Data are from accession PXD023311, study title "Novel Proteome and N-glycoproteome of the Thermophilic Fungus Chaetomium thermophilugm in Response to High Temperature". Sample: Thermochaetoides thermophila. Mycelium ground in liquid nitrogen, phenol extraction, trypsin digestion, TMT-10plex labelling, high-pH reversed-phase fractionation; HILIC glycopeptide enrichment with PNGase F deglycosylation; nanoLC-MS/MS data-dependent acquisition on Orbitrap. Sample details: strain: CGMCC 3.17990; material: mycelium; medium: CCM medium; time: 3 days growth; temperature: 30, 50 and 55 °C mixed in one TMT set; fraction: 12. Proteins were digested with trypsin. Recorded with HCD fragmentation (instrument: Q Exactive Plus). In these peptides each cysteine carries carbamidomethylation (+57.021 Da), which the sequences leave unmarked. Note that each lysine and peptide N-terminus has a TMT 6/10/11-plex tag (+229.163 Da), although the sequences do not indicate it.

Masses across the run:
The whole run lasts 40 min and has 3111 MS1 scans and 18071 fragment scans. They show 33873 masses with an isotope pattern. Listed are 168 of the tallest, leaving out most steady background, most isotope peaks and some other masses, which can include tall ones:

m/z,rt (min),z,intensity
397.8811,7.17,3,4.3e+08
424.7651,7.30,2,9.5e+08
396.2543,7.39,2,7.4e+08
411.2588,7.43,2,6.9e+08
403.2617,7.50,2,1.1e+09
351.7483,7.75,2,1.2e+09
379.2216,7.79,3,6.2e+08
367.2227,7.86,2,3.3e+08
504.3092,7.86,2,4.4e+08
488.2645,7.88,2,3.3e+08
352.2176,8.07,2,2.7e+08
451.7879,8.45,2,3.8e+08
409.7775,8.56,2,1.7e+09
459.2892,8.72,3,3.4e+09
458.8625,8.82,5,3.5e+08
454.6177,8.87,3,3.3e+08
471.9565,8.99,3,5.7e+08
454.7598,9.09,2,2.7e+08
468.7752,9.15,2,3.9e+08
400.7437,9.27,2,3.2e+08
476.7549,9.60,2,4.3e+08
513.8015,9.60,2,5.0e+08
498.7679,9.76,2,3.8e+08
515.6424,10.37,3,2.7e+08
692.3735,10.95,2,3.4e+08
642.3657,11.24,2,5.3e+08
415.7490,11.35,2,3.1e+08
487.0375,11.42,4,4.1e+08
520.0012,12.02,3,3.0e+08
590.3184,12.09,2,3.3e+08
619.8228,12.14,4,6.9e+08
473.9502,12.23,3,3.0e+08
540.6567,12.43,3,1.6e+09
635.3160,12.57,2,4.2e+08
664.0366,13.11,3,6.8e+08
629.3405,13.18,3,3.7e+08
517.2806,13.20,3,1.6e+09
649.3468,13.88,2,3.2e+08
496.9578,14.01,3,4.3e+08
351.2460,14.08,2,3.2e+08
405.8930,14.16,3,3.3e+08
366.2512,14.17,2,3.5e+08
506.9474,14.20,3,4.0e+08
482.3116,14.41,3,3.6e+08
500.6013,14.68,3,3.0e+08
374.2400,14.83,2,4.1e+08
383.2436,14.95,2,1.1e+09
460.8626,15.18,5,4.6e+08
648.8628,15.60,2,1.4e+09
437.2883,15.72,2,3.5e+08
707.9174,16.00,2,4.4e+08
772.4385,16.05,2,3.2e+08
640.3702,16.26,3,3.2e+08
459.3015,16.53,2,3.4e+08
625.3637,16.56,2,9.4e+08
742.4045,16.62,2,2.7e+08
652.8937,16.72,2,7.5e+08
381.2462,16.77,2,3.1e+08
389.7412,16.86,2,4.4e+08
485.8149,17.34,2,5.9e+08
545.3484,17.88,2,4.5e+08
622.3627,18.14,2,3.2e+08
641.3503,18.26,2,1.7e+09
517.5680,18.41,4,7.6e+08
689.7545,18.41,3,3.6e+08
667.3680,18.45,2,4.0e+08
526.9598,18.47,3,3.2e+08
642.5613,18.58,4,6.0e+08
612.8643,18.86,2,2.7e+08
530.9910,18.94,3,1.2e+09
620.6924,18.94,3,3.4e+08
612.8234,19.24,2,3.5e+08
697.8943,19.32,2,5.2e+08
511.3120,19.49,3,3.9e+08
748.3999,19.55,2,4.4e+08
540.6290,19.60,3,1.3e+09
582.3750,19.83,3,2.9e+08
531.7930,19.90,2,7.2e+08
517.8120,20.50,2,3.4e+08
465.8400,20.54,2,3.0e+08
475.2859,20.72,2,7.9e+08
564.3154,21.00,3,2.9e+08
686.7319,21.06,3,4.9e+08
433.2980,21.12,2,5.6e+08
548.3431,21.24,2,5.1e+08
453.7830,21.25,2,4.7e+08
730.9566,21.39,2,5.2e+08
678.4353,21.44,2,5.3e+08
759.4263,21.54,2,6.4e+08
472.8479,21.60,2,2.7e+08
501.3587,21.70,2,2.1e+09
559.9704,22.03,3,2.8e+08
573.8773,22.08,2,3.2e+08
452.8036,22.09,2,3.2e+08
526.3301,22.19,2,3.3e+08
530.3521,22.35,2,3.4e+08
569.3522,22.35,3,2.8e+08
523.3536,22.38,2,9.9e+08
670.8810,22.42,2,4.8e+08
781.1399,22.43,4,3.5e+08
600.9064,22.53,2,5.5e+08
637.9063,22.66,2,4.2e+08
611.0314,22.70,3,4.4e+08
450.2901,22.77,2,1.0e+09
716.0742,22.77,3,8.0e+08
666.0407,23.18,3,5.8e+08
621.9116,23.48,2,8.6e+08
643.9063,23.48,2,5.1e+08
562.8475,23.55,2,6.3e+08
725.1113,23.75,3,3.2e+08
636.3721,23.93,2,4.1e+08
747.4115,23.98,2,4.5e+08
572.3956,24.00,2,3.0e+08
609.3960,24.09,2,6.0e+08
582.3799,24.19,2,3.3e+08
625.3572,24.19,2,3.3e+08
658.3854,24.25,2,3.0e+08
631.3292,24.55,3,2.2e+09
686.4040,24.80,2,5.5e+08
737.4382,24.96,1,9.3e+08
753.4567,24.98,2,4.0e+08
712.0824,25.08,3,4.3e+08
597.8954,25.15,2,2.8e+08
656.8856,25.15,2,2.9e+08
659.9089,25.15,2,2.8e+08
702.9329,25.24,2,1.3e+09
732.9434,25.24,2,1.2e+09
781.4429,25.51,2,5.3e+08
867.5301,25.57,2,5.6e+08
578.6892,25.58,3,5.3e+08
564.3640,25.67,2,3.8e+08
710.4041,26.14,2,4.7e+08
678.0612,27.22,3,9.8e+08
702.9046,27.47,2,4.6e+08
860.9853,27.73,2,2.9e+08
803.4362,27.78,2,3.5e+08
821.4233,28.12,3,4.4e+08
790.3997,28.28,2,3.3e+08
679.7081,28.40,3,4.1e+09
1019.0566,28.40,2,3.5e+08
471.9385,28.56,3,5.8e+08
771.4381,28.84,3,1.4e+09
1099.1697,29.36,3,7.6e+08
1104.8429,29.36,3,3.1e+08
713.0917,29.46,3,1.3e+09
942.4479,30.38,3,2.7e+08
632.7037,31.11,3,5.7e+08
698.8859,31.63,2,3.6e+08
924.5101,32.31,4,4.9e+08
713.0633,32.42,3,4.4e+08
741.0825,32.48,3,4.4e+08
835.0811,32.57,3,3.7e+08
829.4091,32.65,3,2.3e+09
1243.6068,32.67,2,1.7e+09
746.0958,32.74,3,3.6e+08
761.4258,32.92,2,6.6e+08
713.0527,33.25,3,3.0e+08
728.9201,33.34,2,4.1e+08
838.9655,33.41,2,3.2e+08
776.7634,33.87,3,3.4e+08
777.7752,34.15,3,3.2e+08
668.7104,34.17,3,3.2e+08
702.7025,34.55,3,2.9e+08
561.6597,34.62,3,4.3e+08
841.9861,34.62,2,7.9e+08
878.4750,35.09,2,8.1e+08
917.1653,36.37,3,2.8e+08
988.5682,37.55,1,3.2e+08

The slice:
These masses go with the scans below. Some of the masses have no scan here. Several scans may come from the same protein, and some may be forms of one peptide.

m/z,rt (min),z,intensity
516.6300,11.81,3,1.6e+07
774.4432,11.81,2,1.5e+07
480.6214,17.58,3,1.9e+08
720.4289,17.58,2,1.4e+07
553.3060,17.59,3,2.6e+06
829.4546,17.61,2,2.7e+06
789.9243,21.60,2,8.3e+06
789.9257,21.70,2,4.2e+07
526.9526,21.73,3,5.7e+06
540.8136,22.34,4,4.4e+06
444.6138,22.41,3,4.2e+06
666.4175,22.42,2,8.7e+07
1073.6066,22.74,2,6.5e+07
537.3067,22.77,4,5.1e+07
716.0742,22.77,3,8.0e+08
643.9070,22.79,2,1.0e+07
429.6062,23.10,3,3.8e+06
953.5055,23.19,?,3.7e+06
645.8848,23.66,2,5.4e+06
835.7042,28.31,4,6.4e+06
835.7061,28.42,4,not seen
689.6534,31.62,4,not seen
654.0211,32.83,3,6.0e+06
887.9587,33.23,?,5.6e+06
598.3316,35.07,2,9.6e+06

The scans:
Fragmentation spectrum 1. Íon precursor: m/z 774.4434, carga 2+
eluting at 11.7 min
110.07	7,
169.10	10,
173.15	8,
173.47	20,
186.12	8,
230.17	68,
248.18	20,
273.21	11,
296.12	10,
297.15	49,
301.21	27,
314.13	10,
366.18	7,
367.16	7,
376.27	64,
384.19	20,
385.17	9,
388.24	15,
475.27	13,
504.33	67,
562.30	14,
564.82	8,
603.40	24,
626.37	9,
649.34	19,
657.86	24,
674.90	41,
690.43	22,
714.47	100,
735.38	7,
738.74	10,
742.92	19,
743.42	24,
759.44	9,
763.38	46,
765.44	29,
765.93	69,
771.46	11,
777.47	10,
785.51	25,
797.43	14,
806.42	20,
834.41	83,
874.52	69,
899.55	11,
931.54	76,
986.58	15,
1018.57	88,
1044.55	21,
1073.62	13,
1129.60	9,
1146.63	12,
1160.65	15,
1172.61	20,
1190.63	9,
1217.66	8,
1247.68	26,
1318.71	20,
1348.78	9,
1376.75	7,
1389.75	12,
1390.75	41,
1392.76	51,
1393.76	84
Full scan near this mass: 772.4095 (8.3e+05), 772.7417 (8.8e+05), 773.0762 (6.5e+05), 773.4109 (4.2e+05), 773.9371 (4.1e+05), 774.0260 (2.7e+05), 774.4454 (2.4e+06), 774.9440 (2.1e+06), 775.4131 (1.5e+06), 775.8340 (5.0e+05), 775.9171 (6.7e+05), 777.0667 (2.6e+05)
Identified fragments:
714.47 → y4
834.41 → b7
765.93 → precursor-NH3²⁺
230.17 → cleaved tag
504.33 → y2
376.27 → y1
763.38 → b6
765.44 → precursor-H2O²⁺
301.21 → b1
1247.68 → y10
785.51 → y5
1044.55 → b9
1172.61 → b10
806.42 → a7
986.58 → y7
388.24 → b2
1160.65 → y9
562.30 → b4
475.27 → b3
1073.62 → y8
273.21 → a1
899.55 → y6
169.10 → AP internal
735.38 → a6
First choice: ASSSSNAPLQK
Assignment confidence: very high, 99%

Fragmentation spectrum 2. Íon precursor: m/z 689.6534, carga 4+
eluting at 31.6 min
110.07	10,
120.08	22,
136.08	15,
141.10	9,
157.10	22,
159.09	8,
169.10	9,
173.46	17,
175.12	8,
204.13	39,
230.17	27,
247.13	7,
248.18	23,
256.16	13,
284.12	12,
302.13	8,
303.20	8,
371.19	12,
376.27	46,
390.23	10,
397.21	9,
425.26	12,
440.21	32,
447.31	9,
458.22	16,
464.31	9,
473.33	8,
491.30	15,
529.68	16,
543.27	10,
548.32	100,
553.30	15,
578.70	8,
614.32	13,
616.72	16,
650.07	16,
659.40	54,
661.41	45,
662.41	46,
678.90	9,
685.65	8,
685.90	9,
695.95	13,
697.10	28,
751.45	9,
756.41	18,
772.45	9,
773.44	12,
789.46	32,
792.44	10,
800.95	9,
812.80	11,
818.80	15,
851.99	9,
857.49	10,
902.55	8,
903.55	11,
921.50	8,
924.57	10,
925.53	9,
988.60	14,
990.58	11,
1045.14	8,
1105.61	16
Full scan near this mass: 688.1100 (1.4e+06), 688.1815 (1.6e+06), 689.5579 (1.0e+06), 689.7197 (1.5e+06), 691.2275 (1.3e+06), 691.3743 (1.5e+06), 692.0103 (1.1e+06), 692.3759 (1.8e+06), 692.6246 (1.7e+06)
Identified fragments: no assignments
First choice: unknown

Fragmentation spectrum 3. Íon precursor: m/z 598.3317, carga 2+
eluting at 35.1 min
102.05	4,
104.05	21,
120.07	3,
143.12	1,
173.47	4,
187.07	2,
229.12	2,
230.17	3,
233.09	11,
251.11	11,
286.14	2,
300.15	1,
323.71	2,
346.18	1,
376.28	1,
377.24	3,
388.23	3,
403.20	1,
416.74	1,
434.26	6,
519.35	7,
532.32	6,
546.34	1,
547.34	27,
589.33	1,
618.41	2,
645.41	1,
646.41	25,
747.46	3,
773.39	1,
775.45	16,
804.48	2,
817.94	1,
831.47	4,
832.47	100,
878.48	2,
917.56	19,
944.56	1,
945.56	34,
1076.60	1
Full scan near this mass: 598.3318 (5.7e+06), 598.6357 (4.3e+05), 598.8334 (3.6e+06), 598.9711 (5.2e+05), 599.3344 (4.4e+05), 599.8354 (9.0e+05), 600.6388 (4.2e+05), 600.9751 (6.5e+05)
Identified fragments:
832.47 → b6
945.56 → b7
547.34 → b3
646.41 → b4
104.05 → M immonium
917.56 → a7
775.45 → b5
251.11 → y2
233.09 → y2-H2O
519.35 → a3
434.26 → b2
102.05 → y1-H2O
230.17 → cleaved tag
120.07 → y1
747.46 → a5
377.24 → b1
229.12 → VE internal
804.48 → a6
618.41 → a4
187.07 → EG internal
286.14 → VEG internal
300.15 → EGL internal
589.33 → precursor-H2O²⁺
1076.60 → b8
403.20 → y4-H2O
346.18 → y3-H2O
First choice: FGIVEGLMT
Assignment confidence: very high, 99%

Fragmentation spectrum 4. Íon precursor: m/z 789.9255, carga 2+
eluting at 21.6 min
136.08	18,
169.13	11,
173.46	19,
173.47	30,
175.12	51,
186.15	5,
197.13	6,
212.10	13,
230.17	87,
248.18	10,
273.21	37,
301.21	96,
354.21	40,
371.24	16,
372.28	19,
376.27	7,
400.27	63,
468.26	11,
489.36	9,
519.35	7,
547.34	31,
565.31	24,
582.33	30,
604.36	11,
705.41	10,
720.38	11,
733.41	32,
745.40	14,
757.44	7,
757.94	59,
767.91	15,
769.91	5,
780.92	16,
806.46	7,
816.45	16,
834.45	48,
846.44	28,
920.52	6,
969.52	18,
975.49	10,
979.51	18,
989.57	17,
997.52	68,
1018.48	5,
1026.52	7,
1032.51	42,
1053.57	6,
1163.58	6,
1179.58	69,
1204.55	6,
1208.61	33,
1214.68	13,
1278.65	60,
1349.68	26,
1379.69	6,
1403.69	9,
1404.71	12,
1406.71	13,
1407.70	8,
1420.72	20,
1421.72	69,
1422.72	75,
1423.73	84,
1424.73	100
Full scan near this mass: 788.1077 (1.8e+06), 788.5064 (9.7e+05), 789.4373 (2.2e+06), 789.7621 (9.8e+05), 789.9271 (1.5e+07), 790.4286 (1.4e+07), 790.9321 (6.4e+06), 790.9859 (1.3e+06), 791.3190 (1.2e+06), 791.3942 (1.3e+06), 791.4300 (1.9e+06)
Identified fragments:
301.21 → b1
230.17 → cleaved tag
1179.58 → y10
997.52 → b7
400.27 → b2
1278.65 → y11
175.12 → y1
834.45 → b6
1032.51 → y9
354.21 → y3-NH3
273.21 → a1
1208.61 → b9
733.41 → b5
547.34 → b3
582.33 → y5
846.44 → y7
565.31 → y5-NH3
372.28 → a2
979.51 → b7-H2O
136.08 → Y immonium
969.52 → a7
816.45 → b6-H2O
371.24 → y3
780.92 → precursor-H2O²⁺
745.40 → y6
212.10 → PN internal
604.36 → b4
468.26 → y4-NH3
169.13 → PV-CO internal
975.49 → y8
705.41 → a5
806.46 → a6
519.35 → a3
197.13 → PV internal
First choice: AVFGETYPNPVR
Assignment confidence: very high, 99%

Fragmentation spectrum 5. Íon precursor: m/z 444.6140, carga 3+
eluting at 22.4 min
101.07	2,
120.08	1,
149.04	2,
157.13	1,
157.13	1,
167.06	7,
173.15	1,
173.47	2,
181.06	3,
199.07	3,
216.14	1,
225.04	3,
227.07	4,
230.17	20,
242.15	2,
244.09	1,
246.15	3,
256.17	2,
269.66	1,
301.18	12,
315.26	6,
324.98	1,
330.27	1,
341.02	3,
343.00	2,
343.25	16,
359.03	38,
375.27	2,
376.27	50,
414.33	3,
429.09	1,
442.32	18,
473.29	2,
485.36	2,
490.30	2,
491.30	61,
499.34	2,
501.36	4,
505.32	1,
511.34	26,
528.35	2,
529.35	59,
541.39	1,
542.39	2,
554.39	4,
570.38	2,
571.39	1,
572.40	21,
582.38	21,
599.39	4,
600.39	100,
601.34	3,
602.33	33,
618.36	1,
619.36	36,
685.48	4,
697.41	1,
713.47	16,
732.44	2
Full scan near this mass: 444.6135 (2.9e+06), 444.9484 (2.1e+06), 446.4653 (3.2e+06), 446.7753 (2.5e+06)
Identified fragments:
600.39 → b4
491.30 → y2
529.35 → b3
376.27 → y1
619.36 → y3
602.33 → y3-NH3
511.34 → b3-H2O
572.40 → a4
582.38 → b4-H2O
230.17 → cleaved tag
442.32 → b2
713.47 → b5
343.25 → b1
301.18 → y3-H2O²⁺
315.26 → a1
501.36 → a3
685.48 → a5
601.34 → y3-H2O
414.33 → a2
246.15 → y2²⁺
242.15 → LQ internal
101.07 → Q immonium
732.44 → y4
473.29 → y2-H2O
244.09 → QD internal
First choice: LVSALQDK
Assignment confidence: very high, 99%

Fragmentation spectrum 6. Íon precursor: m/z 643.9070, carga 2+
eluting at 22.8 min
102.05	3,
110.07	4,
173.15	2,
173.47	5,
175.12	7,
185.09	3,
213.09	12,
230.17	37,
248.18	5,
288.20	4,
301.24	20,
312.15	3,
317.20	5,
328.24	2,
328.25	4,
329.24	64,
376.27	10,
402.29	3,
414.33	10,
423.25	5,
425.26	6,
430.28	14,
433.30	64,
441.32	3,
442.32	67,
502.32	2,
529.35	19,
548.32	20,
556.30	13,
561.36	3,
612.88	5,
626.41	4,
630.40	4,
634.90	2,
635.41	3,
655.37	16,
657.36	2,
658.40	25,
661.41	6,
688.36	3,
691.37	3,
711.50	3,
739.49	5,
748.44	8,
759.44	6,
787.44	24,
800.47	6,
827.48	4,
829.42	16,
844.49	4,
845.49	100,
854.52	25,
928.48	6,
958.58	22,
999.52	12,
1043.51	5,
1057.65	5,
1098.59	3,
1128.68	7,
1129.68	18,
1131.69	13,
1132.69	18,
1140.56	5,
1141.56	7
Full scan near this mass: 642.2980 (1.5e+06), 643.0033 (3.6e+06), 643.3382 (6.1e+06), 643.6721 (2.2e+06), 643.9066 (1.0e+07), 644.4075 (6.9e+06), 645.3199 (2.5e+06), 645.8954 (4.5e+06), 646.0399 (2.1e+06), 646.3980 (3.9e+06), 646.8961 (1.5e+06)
Identified fragments:
845.49 → y6
442.32 → b2
329.24 → b1
433.30 → y2
230.17 → cleaved tag
854.52 → b6
958.58 → y7
548.32 → y3
301.24 → a1
414.33 → a2
376.27 → y1
748.44 → y5
661.41 → y4
739.49 → b5
423.25 → y6²⁺
626.41 → b4
827.48 → y6-H2O
185.09 → PS internal
711.50 → a5
635.41 → precursor-H2O²⁺ isotope
634.90 → precursor-H2O²⁺
First choice: VIPSLN[Deamidated]GK
Assignment confidence: very high, 99%

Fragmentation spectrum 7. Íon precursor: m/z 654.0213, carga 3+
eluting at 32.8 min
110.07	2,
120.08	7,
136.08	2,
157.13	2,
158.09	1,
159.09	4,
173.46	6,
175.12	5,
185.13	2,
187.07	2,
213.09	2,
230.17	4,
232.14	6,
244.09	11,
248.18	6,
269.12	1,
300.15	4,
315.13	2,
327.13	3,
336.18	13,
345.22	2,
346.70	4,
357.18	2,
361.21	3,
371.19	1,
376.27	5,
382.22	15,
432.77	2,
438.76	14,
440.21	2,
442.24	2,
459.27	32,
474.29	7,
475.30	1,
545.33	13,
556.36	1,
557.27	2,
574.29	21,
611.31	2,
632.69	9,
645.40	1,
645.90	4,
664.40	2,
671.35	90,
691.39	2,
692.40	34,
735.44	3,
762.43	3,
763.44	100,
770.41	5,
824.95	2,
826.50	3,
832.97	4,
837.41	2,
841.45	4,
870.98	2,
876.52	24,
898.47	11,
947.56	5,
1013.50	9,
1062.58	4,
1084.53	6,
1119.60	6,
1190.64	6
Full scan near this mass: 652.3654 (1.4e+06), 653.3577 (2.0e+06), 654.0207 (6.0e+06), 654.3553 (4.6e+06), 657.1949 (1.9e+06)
Identified fragments:
763.44 → b5
671.35 → y6
692.40 → b4
459.27 → y4
876.52 → b6
574.29 → y5
336.18 → y6²⁺
545.33 → b3
898.47 → y9
244.09 → ADG internal
1013.50 → y10
120.08 → F immonium
1190.64 → b10
1119.60 → b9
232.14 → y2
1084.53 → y11
947.56 → b7
175.12 → y1
770.41 → y7
230.17 → cleaved tag
300.15 → IAD internal
1062.58 → b8
841.45 → y8
361.21 → b1
327.13 → PN[Deamidated]N internal
735.44 → a5
442.24 → y4-NH3
187.07 → AD internal
557.27 → y5-NH3
213.09 → PN[Deamidated] internal
185.13 → LA internal
357.18 → IADG internal
157.13 → LA-CO internal
345.22 → y3
315.13 → ADGA internal
440.21 → PN[Deamidated]NI internal
664.40 → a4
158.09 → y1-NH3
371.19 → AIAD internal
First choice: MLAFAIADGAVPN[Deamidated]NIGR
Assignment confidence: very high, 99%

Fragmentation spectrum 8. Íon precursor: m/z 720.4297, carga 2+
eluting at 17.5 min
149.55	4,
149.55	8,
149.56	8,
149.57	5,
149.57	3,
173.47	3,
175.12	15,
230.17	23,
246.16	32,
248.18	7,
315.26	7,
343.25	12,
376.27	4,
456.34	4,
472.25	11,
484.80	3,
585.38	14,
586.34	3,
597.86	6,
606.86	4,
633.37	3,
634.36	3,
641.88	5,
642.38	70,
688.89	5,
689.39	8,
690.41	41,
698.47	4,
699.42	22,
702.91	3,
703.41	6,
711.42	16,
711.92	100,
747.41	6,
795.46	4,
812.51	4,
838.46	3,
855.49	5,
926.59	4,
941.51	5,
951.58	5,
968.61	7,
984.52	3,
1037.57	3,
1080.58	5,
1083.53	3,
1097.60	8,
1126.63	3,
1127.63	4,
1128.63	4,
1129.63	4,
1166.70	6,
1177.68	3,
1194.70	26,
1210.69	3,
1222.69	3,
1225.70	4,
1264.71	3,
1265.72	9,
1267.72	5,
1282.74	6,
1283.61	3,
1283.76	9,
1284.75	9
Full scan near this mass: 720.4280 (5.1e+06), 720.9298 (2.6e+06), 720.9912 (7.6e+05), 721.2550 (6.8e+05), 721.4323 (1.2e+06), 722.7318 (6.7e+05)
Identified fragments:
711.92 → precursor-NH3²⁺
246.16 → y2
1194.70 → b8
230.17 → cleaved tag
711.42 → precursor-H2O²⁺
175.12 → y1
585.38 → b3
343.25 → b1
472.25 → y4
1097.60 → y9
315.26 → a1
968.61 → b6
597.86 → b8²⁺
1166.70 → a8
1080.58 → y9-NH3
951.58 → b6-NH3
456.34 → b2
698.47 → b4
812.51 → b5
484.80 → b6²⁺
984.52 → y8
1177.68 → b8-NH3
633.37 → b9²⁺
838.46 → y7-NH3
First choice: ILELNRPEAR
Assignment confidence: very high, 99%

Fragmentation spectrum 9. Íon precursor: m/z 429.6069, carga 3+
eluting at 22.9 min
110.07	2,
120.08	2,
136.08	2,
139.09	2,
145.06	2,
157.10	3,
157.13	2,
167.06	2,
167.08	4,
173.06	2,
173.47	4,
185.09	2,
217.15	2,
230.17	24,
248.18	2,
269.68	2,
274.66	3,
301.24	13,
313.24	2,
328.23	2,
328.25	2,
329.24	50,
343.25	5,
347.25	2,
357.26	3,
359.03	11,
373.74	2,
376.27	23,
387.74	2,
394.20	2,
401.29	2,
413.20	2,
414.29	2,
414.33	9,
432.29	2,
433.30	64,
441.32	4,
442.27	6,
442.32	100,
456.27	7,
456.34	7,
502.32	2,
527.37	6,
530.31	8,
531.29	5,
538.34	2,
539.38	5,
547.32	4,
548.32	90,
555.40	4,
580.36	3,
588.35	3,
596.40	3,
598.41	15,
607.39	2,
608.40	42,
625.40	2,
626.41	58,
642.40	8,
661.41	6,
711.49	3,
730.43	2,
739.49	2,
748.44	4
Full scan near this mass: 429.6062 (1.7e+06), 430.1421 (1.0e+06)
Same neutral mass as scan 6, in a different charge state and at about the same time. Recurring here: scan 6's b2, b4, b5, y1, y2, y3, y4 and y5.
Identified fragments:
442.32 → b2
548.32 → y3
433.30 → y2
626.41 → b4
329.24 → b1
608.40 → b4-H2O
230.17 → cleaved tag
376.27 → y1
598.41 → a4
301.24 → a1
414.33 → a2
530.31 → y3-H2O
661.41 → y4
531.29 → y3-NH3
539.38 → b3
167.08 → PS-H2O internal
748.44 → y5
274.66 → y3²⁺
711.49 → a5
157.10 → PS-CO internal
217.15 → y2²⁺
173.06 → N[Deamidated]G internal
145.06 → N[Deamidated]G-CO internal
413.20 → PSLN[Deamidated] internal
739.49 → b5
185.09 → PS internal
730.43 → y5-H2O
First choice: VIPSLN[Deamidated]GK
Assignment confidence: very high, 99%

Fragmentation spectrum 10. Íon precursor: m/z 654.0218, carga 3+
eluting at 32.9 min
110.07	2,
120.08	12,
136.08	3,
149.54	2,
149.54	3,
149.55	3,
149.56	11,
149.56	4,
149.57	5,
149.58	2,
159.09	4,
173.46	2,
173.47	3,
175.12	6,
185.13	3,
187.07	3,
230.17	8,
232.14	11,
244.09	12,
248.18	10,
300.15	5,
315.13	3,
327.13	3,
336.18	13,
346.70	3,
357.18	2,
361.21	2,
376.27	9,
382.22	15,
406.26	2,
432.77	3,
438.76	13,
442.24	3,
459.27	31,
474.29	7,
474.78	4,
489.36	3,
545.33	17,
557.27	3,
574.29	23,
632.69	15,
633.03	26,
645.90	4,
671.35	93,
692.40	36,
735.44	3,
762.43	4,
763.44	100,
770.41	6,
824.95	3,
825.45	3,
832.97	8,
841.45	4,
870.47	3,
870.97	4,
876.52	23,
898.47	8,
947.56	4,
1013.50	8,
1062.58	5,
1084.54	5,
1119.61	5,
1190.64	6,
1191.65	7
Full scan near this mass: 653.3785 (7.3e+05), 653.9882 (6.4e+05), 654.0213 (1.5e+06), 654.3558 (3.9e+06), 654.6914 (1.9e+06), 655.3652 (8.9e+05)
Same precursor as scan 7 and at about the same time. The peaks in common include scan 7's y5, y6, y6²⁺, y7, y8, y9, y10 and y11.
Identified fragments:
763.44 → b5
671.35 → y6
692.40 → b4
459.27 → y4
574.29 → y5
876.52 → b6
545.33 → b3
336.18 → y6²⁺
244.09 → ADG internal
120.08 → F immonium
232.14 → y2
898.47 → y9
1013.50 → y10
230.17 → cleaved tag
474.29 → b2
1191.65 → b10 isotope
770.41 → y7
1190.64 → b10
175.12 → y1
1119.61 → b9
1062.58 → b8
300.15 → IAD internal
1084.54 → y11
841.45 → y8
947.56 → b7
735.44 → a5
442.24 → y4-NH3
327.13 → PN[Deamidated]N internal
185.13 → LA internal
315.13 → ADGA internal
187.07 → AD internal
557.27 → y5-NH3
361.21 → b1
357.18 → IADG internal
First choice: MLAFAIADGAVPN[Deamidated]NIGR
Assignment confidence: very high, 99%

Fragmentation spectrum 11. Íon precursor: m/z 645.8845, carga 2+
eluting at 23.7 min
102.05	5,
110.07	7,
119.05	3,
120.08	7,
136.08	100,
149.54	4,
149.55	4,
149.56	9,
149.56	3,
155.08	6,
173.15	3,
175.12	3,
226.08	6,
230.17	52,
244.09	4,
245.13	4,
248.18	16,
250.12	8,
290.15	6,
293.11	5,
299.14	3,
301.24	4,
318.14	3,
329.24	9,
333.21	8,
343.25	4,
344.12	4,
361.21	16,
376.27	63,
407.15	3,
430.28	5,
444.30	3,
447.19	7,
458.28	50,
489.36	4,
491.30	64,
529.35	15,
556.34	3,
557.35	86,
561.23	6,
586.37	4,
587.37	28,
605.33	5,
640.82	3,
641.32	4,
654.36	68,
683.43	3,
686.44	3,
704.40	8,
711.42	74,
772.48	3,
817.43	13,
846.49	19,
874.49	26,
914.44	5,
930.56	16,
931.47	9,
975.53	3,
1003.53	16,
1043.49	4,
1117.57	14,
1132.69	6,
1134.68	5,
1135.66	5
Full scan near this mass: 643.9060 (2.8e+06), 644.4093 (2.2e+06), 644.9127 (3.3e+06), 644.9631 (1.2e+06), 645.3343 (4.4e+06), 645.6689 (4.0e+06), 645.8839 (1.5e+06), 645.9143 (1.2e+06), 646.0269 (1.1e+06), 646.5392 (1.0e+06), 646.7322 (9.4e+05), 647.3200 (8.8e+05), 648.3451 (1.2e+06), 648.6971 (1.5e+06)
Identified fragments:
376.27 → y1
230.17 → cleaved tag
587.37 → y3
361.21 → b1
930.56 → y6
704.40 → b4
333.21 → a1
120.08 → F immonium
605.33 → b3
686.44 → y4
First choice: MPFVPNK
Assignment confidence: moderate, 80%
Likely also present: VEVPGYENYYDK/3 at m/z 645.34, with b2 458.28, y2 491.30, b3 557.35, y3 654.36, b5 711.42, y4 817.43, b6 874.49, y5 931.47, b7 1003.53, b8 1117.57

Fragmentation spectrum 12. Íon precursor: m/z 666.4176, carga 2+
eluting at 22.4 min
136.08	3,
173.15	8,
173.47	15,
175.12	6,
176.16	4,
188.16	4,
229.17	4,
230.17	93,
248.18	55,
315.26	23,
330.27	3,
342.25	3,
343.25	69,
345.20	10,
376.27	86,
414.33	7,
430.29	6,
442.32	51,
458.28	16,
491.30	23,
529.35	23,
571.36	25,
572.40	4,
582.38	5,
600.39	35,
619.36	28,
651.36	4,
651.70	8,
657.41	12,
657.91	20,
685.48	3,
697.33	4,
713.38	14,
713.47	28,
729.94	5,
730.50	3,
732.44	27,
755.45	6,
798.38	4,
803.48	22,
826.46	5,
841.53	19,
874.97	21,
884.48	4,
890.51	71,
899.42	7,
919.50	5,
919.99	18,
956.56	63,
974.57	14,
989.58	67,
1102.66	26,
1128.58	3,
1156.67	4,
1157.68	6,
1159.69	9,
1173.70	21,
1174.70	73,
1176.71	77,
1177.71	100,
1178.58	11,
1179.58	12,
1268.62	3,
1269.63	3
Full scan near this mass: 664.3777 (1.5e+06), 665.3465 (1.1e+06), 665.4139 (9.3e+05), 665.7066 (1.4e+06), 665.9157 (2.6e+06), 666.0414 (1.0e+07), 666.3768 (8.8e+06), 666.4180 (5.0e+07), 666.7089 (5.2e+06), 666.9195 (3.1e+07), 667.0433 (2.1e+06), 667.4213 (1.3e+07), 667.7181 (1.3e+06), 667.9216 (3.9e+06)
Same neutral mass as scan 5, at another charge and at about the same time. Recurring here: that scan's b2, b3, b4, b5, y1, y2, y3 and y4.
Identified fragments:
230.17 → cleaved tag
376.27 → y1
890.51 → y6
343.25 → b1
989.58 → y7
956.56 → b7
442.32 → b2
600.39 → b4
713.47 → b5
619.36 → y3
732.44 → y4
315.26 → a1
529.35 → b3
491.30 → y2
803.48 → y5
657.91 → precursor-NH3²⁺
841.53 → b6
657.41 → precursor-H2O²⁺
414.33 → a2
582.38 → b4-H2O
572.40 → a4
685.48 → a5
First choice: LVSALQDK
Assignment confidence: very high, 99%

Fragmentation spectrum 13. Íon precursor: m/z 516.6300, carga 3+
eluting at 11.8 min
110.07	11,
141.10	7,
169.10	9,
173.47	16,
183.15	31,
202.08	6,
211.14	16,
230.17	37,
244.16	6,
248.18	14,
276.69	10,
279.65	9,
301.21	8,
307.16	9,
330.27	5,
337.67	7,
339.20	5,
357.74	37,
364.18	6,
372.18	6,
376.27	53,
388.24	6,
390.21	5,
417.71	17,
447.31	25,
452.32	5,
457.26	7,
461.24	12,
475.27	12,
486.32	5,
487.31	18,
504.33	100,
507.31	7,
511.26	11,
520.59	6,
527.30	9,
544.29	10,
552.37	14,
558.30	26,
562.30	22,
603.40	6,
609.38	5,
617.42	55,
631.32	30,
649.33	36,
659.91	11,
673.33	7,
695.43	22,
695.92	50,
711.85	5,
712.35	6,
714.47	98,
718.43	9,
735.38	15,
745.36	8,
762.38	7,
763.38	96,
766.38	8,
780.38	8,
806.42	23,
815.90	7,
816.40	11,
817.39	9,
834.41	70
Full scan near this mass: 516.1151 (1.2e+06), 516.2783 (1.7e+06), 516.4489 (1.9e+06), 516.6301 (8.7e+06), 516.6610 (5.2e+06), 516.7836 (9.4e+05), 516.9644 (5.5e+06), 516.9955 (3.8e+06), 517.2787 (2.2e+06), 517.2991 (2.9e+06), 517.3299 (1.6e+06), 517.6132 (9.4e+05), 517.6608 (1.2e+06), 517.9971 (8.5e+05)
The same neutral mass as scan 1, in a different charge state and at about the same time. The peaks in common include scan 1's b2, b3, b4, b6, b7, y1, y2 and y4.
Identified fragments:
504.33 → y2
714.47 → y4
763.38 → b6
834.41 → b7
617.42 → y3
376.27 → y1
357.74 → y4²⁺
230.17 → cleaved tag
649.33 → b5
183.15 → PL-CO internal
631.32 → b5-H2O
806.42 → a7
562.30 → b4
487.31 → y2-NH3
211.14 → PL internal
735.38 → a6
475.27 → b3
816.40 → b7-H2O
544.29 → b4-H2O
169.10 → AP internal
817.39 → b7-NH3
301.21 → b1
745.36 → b6-H2O
457.26 → b3-H2O
141.10 → AP-CO internal
202.08 → SN internal
244.16 → y2-NH3²⁺
388.24 → b2
339.20 → PLQ internal
486.32 → y2-H2O
First choice: ASSSSNAPLQK
Assignment confidence: very high, 99%

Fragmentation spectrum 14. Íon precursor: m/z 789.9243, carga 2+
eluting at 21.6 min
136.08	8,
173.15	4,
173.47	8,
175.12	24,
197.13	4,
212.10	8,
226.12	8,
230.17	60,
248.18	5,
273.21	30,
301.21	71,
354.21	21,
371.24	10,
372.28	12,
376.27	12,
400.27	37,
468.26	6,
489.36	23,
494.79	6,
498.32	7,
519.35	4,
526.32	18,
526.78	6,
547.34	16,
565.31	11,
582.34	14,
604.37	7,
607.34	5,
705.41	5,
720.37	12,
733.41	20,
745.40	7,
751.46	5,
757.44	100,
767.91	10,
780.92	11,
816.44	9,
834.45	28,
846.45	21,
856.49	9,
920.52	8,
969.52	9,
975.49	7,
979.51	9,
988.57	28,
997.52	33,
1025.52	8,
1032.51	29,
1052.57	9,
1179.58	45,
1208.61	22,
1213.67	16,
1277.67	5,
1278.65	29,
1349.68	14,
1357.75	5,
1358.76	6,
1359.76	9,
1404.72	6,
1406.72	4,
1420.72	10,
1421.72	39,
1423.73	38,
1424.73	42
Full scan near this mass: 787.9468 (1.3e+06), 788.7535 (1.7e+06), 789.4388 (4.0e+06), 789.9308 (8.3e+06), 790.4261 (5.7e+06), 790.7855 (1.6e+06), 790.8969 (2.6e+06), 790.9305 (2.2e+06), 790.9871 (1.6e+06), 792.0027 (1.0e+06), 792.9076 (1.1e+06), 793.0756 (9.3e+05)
The same precursor as scan 4 and at about the same time. The peaks in common include scan 4's y3, y5, y6, y7, y8, y9, y10 and y11.
Identified fragments:
301.21 → b1
230.17 → cleaved tag
1179.58 → y10
400.27 → b2
997.52 → b7
273.21 → a1
1278.65 → y11
1032.51 → y9
834.45 → b6
175.12 → y1
1208.61 → b9
354.21 → y3-NH3
846.45 → y7
733.41 → b5
547.34 → b3
582.34 → y5
372.28 → a2
780.92 → precursor-H2O²⁺
565.31 → y5-NH3
371.24 → y3
979.51 → b7-H2O
969.52 → a7
816.44 → b6-H2O
136.08 → Y immonium
212.10 → PN internal
745.40 → y6
604.37 → b4
975.49 → y8
468.26 → y4-NH3
705.41 → a5
519.35 → a3
197.13 → PV internal
First choice: AVFGETYPNPVR
Assignment confidence: very high, 99%
Likely also present: APQPGM[Oxidation]FDLK/2 at m/z 789.44, with y1 376.27, y2 489.36, b3 526.32, y4 751.46, y7 1052.57, y9 1277.67

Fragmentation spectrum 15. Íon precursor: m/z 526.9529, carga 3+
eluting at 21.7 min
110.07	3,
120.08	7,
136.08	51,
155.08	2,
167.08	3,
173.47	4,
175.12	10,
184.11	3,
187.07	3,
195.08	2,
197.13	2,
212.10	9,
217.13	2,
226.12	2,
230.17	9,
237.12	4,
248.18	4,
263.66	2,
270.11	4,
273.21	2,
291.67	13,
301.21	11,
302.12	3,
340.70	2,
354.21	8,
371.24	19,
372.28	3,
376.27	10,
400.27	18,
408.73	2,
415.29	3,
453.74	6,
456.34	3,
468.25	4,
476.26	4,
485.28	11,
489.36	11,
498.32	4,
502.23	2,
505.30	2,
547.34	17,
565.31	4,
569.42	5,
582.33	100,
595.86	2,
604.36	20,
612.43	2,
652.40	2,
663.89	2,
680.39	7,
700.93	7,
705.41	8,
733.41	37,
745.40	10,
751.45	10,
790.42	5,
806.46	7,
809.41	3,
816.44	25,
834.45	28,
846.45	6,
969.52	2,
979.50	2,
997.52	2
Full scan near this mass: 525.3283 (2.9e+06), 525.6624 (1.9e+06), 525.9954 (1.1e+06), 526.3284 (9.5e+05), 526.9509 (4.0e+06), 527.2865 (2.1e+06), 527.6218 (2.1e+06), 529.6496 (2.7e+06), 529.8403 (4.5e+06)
Same neutral mass as scan 4, in a different charge state and at about the same time. The peaks in common include that scan's b5, b6, b7, y1, y3, y5, y6 and y7.
Identified fragments:
582.33 → y5
136.08 → Y immonium
733.41 → b5
834.45 → b6
816.44 → b6-H2O
604.36 → b4
371.24 → y3
400.27 → b2
547.34 → b3
291.67 → y5²⁺
301.21 → b1
485.28 → y4
745.40 → y6
175.12 → y1
212.10 → PN internal
230.17 → cleaved tag
705.41 → a5
354.21 → y3-NH3
120.08 → F immonium
806.46 → a6
846.45 → y7
565.31 → y5-NH3
468.25 → y4-NH3
187.07 → GE internal
372.28 → a2
184.11 → PN-CO internal
997.52 → b7
979.50 → b7-H2O
969.52 → a7
273.21 → a1
197.13 → PV internal
First choice: AVFGETYPNPVR
Assignment confidence: very high, 99%

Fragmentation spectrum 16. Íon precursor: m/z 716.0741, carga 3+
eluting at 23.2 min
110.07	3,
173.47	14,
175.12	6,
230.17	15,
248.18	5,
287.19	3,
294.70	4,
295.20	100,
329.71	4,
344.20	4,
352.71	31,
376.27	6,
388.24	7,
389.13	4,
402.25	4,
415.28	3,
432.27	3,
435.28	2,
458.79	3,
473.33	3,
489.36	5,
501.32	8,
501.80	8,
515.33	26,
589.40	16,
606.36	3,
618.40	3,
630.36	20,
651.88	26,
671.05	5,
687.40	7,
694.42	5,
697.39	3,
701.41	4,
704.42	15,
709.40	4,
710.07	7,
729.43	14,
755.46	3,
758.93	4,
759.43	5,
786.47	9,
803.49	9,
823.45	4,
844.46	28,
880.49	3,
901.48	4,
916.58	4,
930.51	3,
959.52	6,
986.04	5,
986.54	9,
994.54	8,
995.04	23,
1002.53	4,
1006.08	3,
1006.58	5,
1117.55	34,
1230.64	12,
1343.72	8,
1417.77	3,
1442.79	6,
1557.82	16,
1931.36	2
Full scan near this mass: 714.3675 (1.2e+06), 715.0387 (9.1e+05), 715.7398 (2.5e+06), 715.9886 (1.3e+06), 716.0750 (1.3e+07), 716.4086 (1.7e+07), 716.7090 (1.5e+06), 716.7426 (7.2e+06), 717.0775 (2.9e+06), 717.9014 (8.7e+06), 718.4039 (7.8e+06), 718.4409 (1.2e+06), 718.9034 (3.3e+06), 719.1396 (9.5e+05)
Identified fragments:
295.20 → y3²⁺
1117.55 → b9
352.71 → y4²⁺
844.46 → b6
515.33 → y7²⁺
651.88 → y10²⁺
630.36 → b4
1557.82 → b13
589.40 → y3
230.17 → cleaved tag
704.42 → y4
729.43 → b5
1230.64 → b10
803.49 → y5
786.47 → y5-NH3
501.32 → b3
1343.72 → b11
710.07 → precursor-H2O³⁺
687.40 → y4-NH3
388.24 → b2
1442.79 → b12
175.12 → y1
759.43 → y12²⁺ isotope
823.45 → y13²⁺
901.48 → b7
916.58 → y6
758.93 → y12²⁺
402.25 → y5²⁺
709.40 → y11²⁺
344.20 → y4-NH3²⁺
1002.53 → b8
389.13 → DGTD internal
287.19 → b1
930.51 → y15²⁺
473.33 → a3
415.28 → GK internal
1417.77 → y11
458.79 → y6²⁺
First choice: GTIEVDGTDLIVN[Deamidated]GKR
Assignment confidence: very high, 99%

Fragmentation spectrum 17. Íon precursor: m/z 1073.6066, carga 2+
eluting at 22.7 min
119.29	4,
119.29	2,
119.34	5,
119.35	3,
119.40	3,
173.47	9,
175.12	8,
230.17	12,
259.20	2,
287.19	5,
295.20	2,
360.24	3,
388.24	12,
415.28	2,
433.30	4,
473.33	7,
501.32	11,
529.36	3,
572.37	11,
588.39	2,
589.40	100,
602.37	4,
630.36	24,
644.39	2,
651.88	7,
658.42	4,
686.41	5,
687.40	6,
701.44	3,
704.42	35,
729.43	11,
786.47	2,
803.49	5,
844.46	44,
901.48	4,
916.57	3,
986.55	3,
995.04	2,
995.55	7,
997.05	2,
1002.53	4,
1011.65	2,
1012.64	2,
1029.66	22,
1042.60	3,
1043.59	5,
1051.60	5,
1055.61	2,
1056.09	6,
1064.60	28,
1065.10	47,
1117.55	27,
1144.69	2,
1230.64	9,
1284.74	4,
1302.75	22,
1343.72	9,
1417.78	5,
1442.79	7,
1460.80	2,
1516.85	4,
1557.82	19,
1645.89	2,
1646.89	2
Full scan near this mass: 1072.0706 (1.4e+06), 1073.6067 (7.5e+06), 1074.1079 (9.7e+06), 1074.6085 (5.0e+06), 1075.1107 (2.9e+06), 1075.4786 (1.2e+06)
The same neutral mass as scan 16, in a different charge state and at about the same time. Recurring here: that scan's b13, y1, y3, y4, y5, y6, y10²⁺ and y11.
Identified fragments:
589.40 → y3
1065.10 → precursor-NH3²⁺
844.46 → b6
704.42 → y4
1064.60 → precursor-H2O²⁺
1117.55 → b9
630.36 → b4
1029.66 → y7
1302.75 → y10
1557.82 → b13
230.17 → cleaved tag
388.24 → b2
501.32 → b3
729.43 → b5
572.37 → y3-NH3
1343.72 → b11
1230.64 → b10
175.12 → y1
651.88 → y10²⁺
1442.79 → b12
473.33 → a3
687.40 → y4-NH3
1417.78 → y11
803.49 → y5
287.19 → b1
686.41 → y4-H2O
1284.74 → y10-H2O
602.37 → a4
1516.85 → y12
1002.53 → b8
901.48 → b7
986.55 → b15²⁺
701.44 → a5
360.24 → a2
916.57 → y6
415.28 → GK internal
1012.64 → y7-NH3
259.20 → a1
1144.69 → y8
1646.89 → y13 isotope
786.47 → y5-NH3
1645.89 → y13
First choice: GTIEVDGTDLIVN[Deamidated]GKR
Assignment confidence: very high, 99%

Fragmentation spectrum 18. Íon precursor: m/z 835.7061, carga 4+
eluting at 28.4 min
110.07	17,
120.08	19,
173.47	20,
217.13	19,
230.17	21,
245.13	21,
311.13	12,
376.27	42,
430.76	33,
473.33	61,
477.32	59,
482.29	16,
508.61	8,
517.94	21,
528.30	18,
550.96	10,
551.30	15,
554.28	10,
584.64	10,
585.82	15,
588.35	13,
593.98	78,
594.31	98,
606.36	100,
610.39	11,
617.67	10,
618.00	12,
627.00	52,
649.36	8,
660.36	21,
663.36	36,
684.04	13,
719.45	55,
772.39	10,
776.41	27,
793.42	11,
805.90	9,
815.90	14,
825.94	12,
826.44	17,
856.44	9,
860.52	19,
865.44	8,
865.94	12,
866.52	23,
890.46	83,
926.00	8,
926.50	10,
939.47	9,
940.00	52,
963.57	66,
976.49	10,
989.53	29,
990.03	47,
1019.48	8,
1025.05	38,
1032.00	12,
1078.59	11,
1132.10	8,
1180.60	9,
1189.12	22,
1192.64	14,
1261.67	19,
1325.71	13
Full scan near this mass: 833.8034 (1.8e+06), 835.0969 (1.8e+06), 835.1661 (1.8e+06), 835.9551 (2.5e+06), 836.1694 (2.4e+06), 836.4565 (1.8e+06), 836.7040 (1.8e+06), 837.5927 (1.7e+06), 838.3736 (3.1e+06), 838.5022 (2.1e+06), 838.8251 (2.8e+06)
Identified fragments:
606.36 → y3
594.31 → b13³⁺ isotope
890.46 → b13²⁺
593.98 → b13³⁺
963.57 → y6
477.32 → y2
719.45 → y4
627.00 → b14³⁺
940.00 → b14²⁺
990.03 → b15²⁺ isotope
376.27 → y1
1025.05 → b16²⁺
663.36 → b9²⁺
430.76 → b5²⁺
989.53 → b15²⁺
776.41 → b11²⁺
866.52 → y5
1189.12 → b19²⁺
230.17 → cleaved tag
245.13 → PF internal
517.94 → b11³⁺
120.08 → F immonium
860.52 → b5
217.13 → PF-CO internal
826.44 → b12²⁺ isotope
110.07 → H immonium
482.29 → y6²⁺
551.30 → b12³⁺ isotope
1192.64 → y8
1325.71 → b9
588.35 → y3-H2O
825.94 → b12²⁺
1078.59 → y7
550.96 → b12³⁺
554.28 → PEVEV internal
1180.60 → b19-NH3²⁺
First choice: IVFRN[Deamidated]AQEHPEVEVVAVNDPFIETK
Assignment confidence: high, 95%

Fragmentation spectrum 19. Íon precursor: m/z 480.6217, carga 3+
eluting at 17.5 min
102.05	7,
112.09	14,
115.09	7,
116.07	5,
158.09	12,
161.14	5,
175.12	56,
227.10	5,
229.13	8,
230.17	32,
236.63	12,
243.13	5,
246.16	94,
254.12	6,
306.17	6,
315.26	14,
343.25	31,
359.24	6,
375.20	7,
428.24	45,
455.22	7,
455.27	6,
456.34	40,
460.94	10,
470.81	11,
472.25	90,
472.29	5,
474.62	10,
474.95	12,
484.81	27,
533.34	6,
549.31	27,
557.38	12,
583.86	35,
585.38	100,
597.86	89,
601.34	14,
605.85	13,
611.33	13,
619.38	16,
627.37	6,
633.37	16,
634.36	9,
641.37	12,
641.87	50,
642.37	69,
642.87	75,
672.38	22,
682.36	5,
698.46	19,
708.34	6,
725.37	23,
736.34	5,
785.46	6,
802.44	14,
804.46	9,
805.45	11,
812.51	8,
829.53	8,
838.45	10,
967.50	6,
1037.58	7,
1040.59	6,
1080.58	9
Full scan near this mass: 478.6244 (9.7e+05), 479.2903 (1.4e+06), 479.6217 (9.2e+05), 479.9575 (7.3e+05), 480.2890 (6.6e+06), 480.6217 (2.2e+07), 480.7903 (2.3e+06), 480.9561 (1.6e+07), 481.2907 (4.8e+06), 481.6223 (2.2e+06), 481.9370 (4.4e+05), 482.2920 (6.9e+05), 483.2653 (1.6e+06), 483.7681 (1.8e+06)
Same neutral mass as scan 8, in a different charge state and at about the same time. Shared peaks include that scan's b4, b5, b6²⁺, b8²⁺, b9²⁺, y1, y2 and y4.
Identified fragments:
585.38 → b3
246.16 → y2
472.25 → y4
597.86 → b8²⁺
175.12 → y1
428.24 → y7²⁺
456.34 → b2
230.17 → cleaved tag
343.25 → b1
484.81 → b6²⁺
549.31 → y9²⁺
725.37 → y6-NH3
698.46 → b4
633.37 → b9²⁺
112.09 → R-NH3 immonium
315.26 → a1
611.33 → y5-NH3
158.09 → y1-NH3
474.95 → precursor-NH3³⁺
236.63 → y4²⁺
557.38 → a3
474.62 → precursor-H2O³⁺
838.45 → y7-NH3
1080.58 → y9-NH3
229.13 → y2-NH3
812.51 → b5
455.22 → y4-NH3
375.20 → y3
102.05 → E immonium
967.50 → y8-NH3
533.34 → b7²⁺
306.17 → y5-NH3²⁺
243.13 → LE internal
227.10 → PE internal
First choice: ILELNRPEAR
Assignment confidence: very high, 99%

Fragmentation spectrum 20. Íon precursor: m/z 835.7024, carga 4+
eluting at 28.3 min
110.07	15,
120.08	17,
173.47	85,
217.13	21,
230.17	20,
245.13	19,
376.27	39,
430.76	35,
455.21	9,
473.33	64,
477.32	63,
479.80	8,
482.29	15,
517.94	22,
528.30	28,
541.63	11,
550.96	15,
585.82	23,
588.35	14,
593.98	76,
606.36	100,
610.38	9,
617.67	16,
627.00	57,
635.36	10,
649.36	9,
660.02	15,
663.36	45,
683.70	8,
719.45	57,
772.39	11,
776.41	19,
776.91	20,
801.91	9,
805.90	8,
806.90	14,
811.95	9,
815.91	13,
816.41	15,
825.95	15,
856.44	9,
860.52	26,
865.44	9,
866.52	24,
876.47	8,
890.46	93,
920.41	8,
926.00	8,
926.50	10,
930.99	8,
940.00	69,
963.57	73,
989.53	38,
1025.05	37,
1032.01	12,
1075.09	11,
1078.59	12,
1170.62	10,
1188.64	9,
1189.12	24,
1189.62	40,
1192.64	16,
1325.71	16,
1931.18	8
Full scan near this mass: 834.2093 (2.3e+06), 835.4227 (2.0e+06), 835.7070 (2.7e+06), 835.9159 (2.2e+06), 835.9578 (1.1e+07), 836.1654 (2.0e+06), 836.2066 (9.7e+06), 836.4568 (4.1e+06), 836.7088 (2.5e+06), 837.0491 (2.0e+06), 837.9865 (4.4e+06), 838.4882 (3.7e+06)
Same precursor as scan 18 and at about the same time. Recurring here: that scan's y2, y3, y4, y5, y6, y6²⁺, y7 and y8.
Identified fragments:
606.36 → y3
890.46 → b13²⁺
593.98 → b13³⁺
963.57 → y6
940.00 → b14²⁺
477.32 → y2
627.00 → b14³⁺
719.45 → y4
663.36 → b9²⁺
1189.62 → b19²⁺ isotope
376.27 → y1
989.53 → b15²⁺
1025.05 → b16²⁺
430.76 → b5²⁺
860.52 → b5
1189.12 → b19²⁺
866.52 → y5
517.94 → b11³⁺
217.13 → PF-CO internal
230.17 → cleaved tag
776.91 → b11²⁺ isotope
776.41 → b11²⁺
245.13 → PF internal
120.08 → F immonium
1325.71 → b9
1192.64 → y8
550.96 → b12³⁺
110.07 → H immonium
660.02 → b15³⁺
825.95 → b12²⁺
482.29 → y6²⁺
588.35 → y3-H2O
1078.59 → y7
455.21 → PEVE internal
1188.64 → b8
683.70 → b16³⁺
930.99 → b14-H2O²⁺
First choice: IVFRN[Deamidated]AQEHPEVEVVAVNDPFIETK
Assignment confidence: high, 95%

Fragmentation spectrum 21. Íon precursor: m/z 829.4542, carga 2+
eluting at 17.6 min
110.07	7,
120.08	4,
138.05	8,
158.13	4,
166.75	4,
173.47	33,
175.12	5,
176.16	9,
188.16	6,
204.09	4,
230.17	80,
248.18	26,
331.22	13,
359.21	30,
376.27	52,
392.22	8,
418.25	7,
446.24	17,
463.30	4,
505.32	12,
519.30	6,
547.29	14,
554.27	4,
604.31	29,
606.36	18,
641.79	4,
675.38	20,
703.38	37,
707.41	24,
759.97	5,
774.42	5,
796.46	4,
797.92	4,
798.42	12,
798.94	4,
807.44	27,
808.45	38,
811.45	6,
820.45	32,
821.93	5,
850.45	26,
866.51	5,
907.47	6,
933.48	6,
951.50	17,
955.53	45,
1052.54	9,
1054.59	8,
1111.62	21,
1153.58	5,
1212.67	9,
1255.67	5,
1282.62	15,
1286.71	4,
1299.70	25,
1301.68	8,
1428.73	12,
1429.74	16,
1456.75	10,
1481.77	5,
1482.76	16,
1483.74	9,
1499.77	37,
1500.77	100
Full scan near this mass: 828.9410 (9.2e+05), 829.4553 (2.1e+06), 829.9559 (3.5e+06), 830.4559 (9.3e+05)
Identified fragments:
230.17 → cleaved tag
376.27 → y1
955.53 → y6
808.45 → y5
703.38 → b5
820.45 → precursor-H2O²⁺
359.21 → b1
604.31 → b4
850.45 → b6
1299.70 → y10
707.41 → y4
1111.62 → y8
675.38 → a5
606.36 → y3
951.50 → b7
446.24 → b2
1282.62 → b10
547.29 → b3
331.22 → a1
505.32 → y2
1052.54 → b8
1212.67 → y9
1054.59 → y7
418.25 → a2
519.30 → a3
933.48 → b7-H2O
1153.58 → b9
120.08 → F immonium
First choice: ESTGVFTTTEK
Assignment confidence: very high, 99%

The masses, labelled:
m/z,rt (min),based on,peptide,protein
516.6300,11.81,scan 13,ASSSSNAPLQK,Aminomethyltransferase (G0S0G0)
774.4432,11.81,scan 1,ASSSSNAPLQK,Aminomethyltransferase (G0S0G0)
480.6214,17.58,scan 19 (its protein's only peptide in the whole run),ILELNRPEAR,Uncharacterized protein (G0S2X0) (rests on one peptide)
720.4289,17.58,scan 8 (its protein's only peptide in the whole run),ILELNRPEAR,Uncharacterized protein (G0S2X0) (rests on one peptide)
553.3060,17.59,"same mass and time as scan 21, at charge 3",ESTGVFTTTEK,Glyceraldehyde-3-phosphate dehydrogenase (G0RXZ8)
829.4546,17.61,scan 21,ESTGVFTTTEK,Glyceraldehyde-3-phosphate dehydrogenase (G0RXZ8)
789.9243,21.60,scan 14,AVFGETYPNPVR,ALA1
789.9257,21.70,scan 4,AVFGETYPNPVR,ALA1
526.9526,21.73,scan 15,AVFGETYPNPVR,ALA1
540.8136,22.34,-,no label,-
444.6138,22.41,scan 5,LVSALQDK,ALA1
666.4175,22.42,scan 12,LVSALQDK,ALA1
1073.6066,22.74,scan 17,GTIEVDGTDLIVN[Deamidated]GKR,Glyceraldehyde-3-phosphate dehydrogenase (G0RXZ8)
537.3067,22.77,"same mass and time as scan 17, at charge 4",GTIEVDGTDLIVN[Deamidated]GKR,Glyceraldehyde-3-phosphate dehydrogenase (G0RXZ8)
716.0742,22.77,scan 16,GTIEVDGTDLIVN[Deamidated]GKR,Glyceraldehyde-3-phosphate dehydrogenase (G0RXZ8)
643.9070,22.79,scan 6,VIPSLN[Deamidated]GK,Glyceraldehyde-3-phosphate dehydrogenase (G0RXZ8)
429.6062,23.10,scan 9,VIPSLN[Deamidated]GK,Glyceraldehyde-3-phosphate dehydrogenase (G0RXZ8)
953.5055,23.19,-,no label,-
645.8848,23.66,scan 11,MPFVPNK (uncertain),"Aminomethyltransferase (G0S0G0), if the peptide is right"
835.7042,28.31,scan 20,IVFRN[Deamidated]AQEHPEVEVVAVNDPFIETK,Glyceraldehyde-3-phosphate dehydrogenase (G0RXZ8)
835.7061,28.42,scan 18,IVFRN[Deamidated]AQEHPEVEVVAVNDPFIETK,Glyceraldehyde-3-phosphate dehydrogenase (G0RXZ8)
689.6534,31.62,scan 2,no label,-
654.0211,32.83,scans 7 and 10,MLAFAIADGAVPN[Deamidated]NIGR,ALA1
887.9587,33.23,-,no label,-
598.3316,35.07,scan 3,FGIVEGLMT,Glyceraldehyde-3-phosphate dehydrogenase (G0RXZ8)

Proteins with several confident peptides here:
- Scans 3, 6, 9, 16, 17, 18, 20 and 21: 5 peptides of Glyceraldehyde-3-phosphate dehydrogenase (CTHT_0004880, G0RXZ8, Chaetomium thermophilum). These scans cover residues 16-40, 57-72, 96-106, 167-175 and 219-226 of its 338 residues.
- Scans 4, 5, 7, 10, 12, 14 and 15: 3 peptides of Alanine--tRNA ligase (ALA1, G0SF58, Chaetomium thermophilum). These scans cover residues 394-401, 451-467 and 825-836 of its 1105 residues.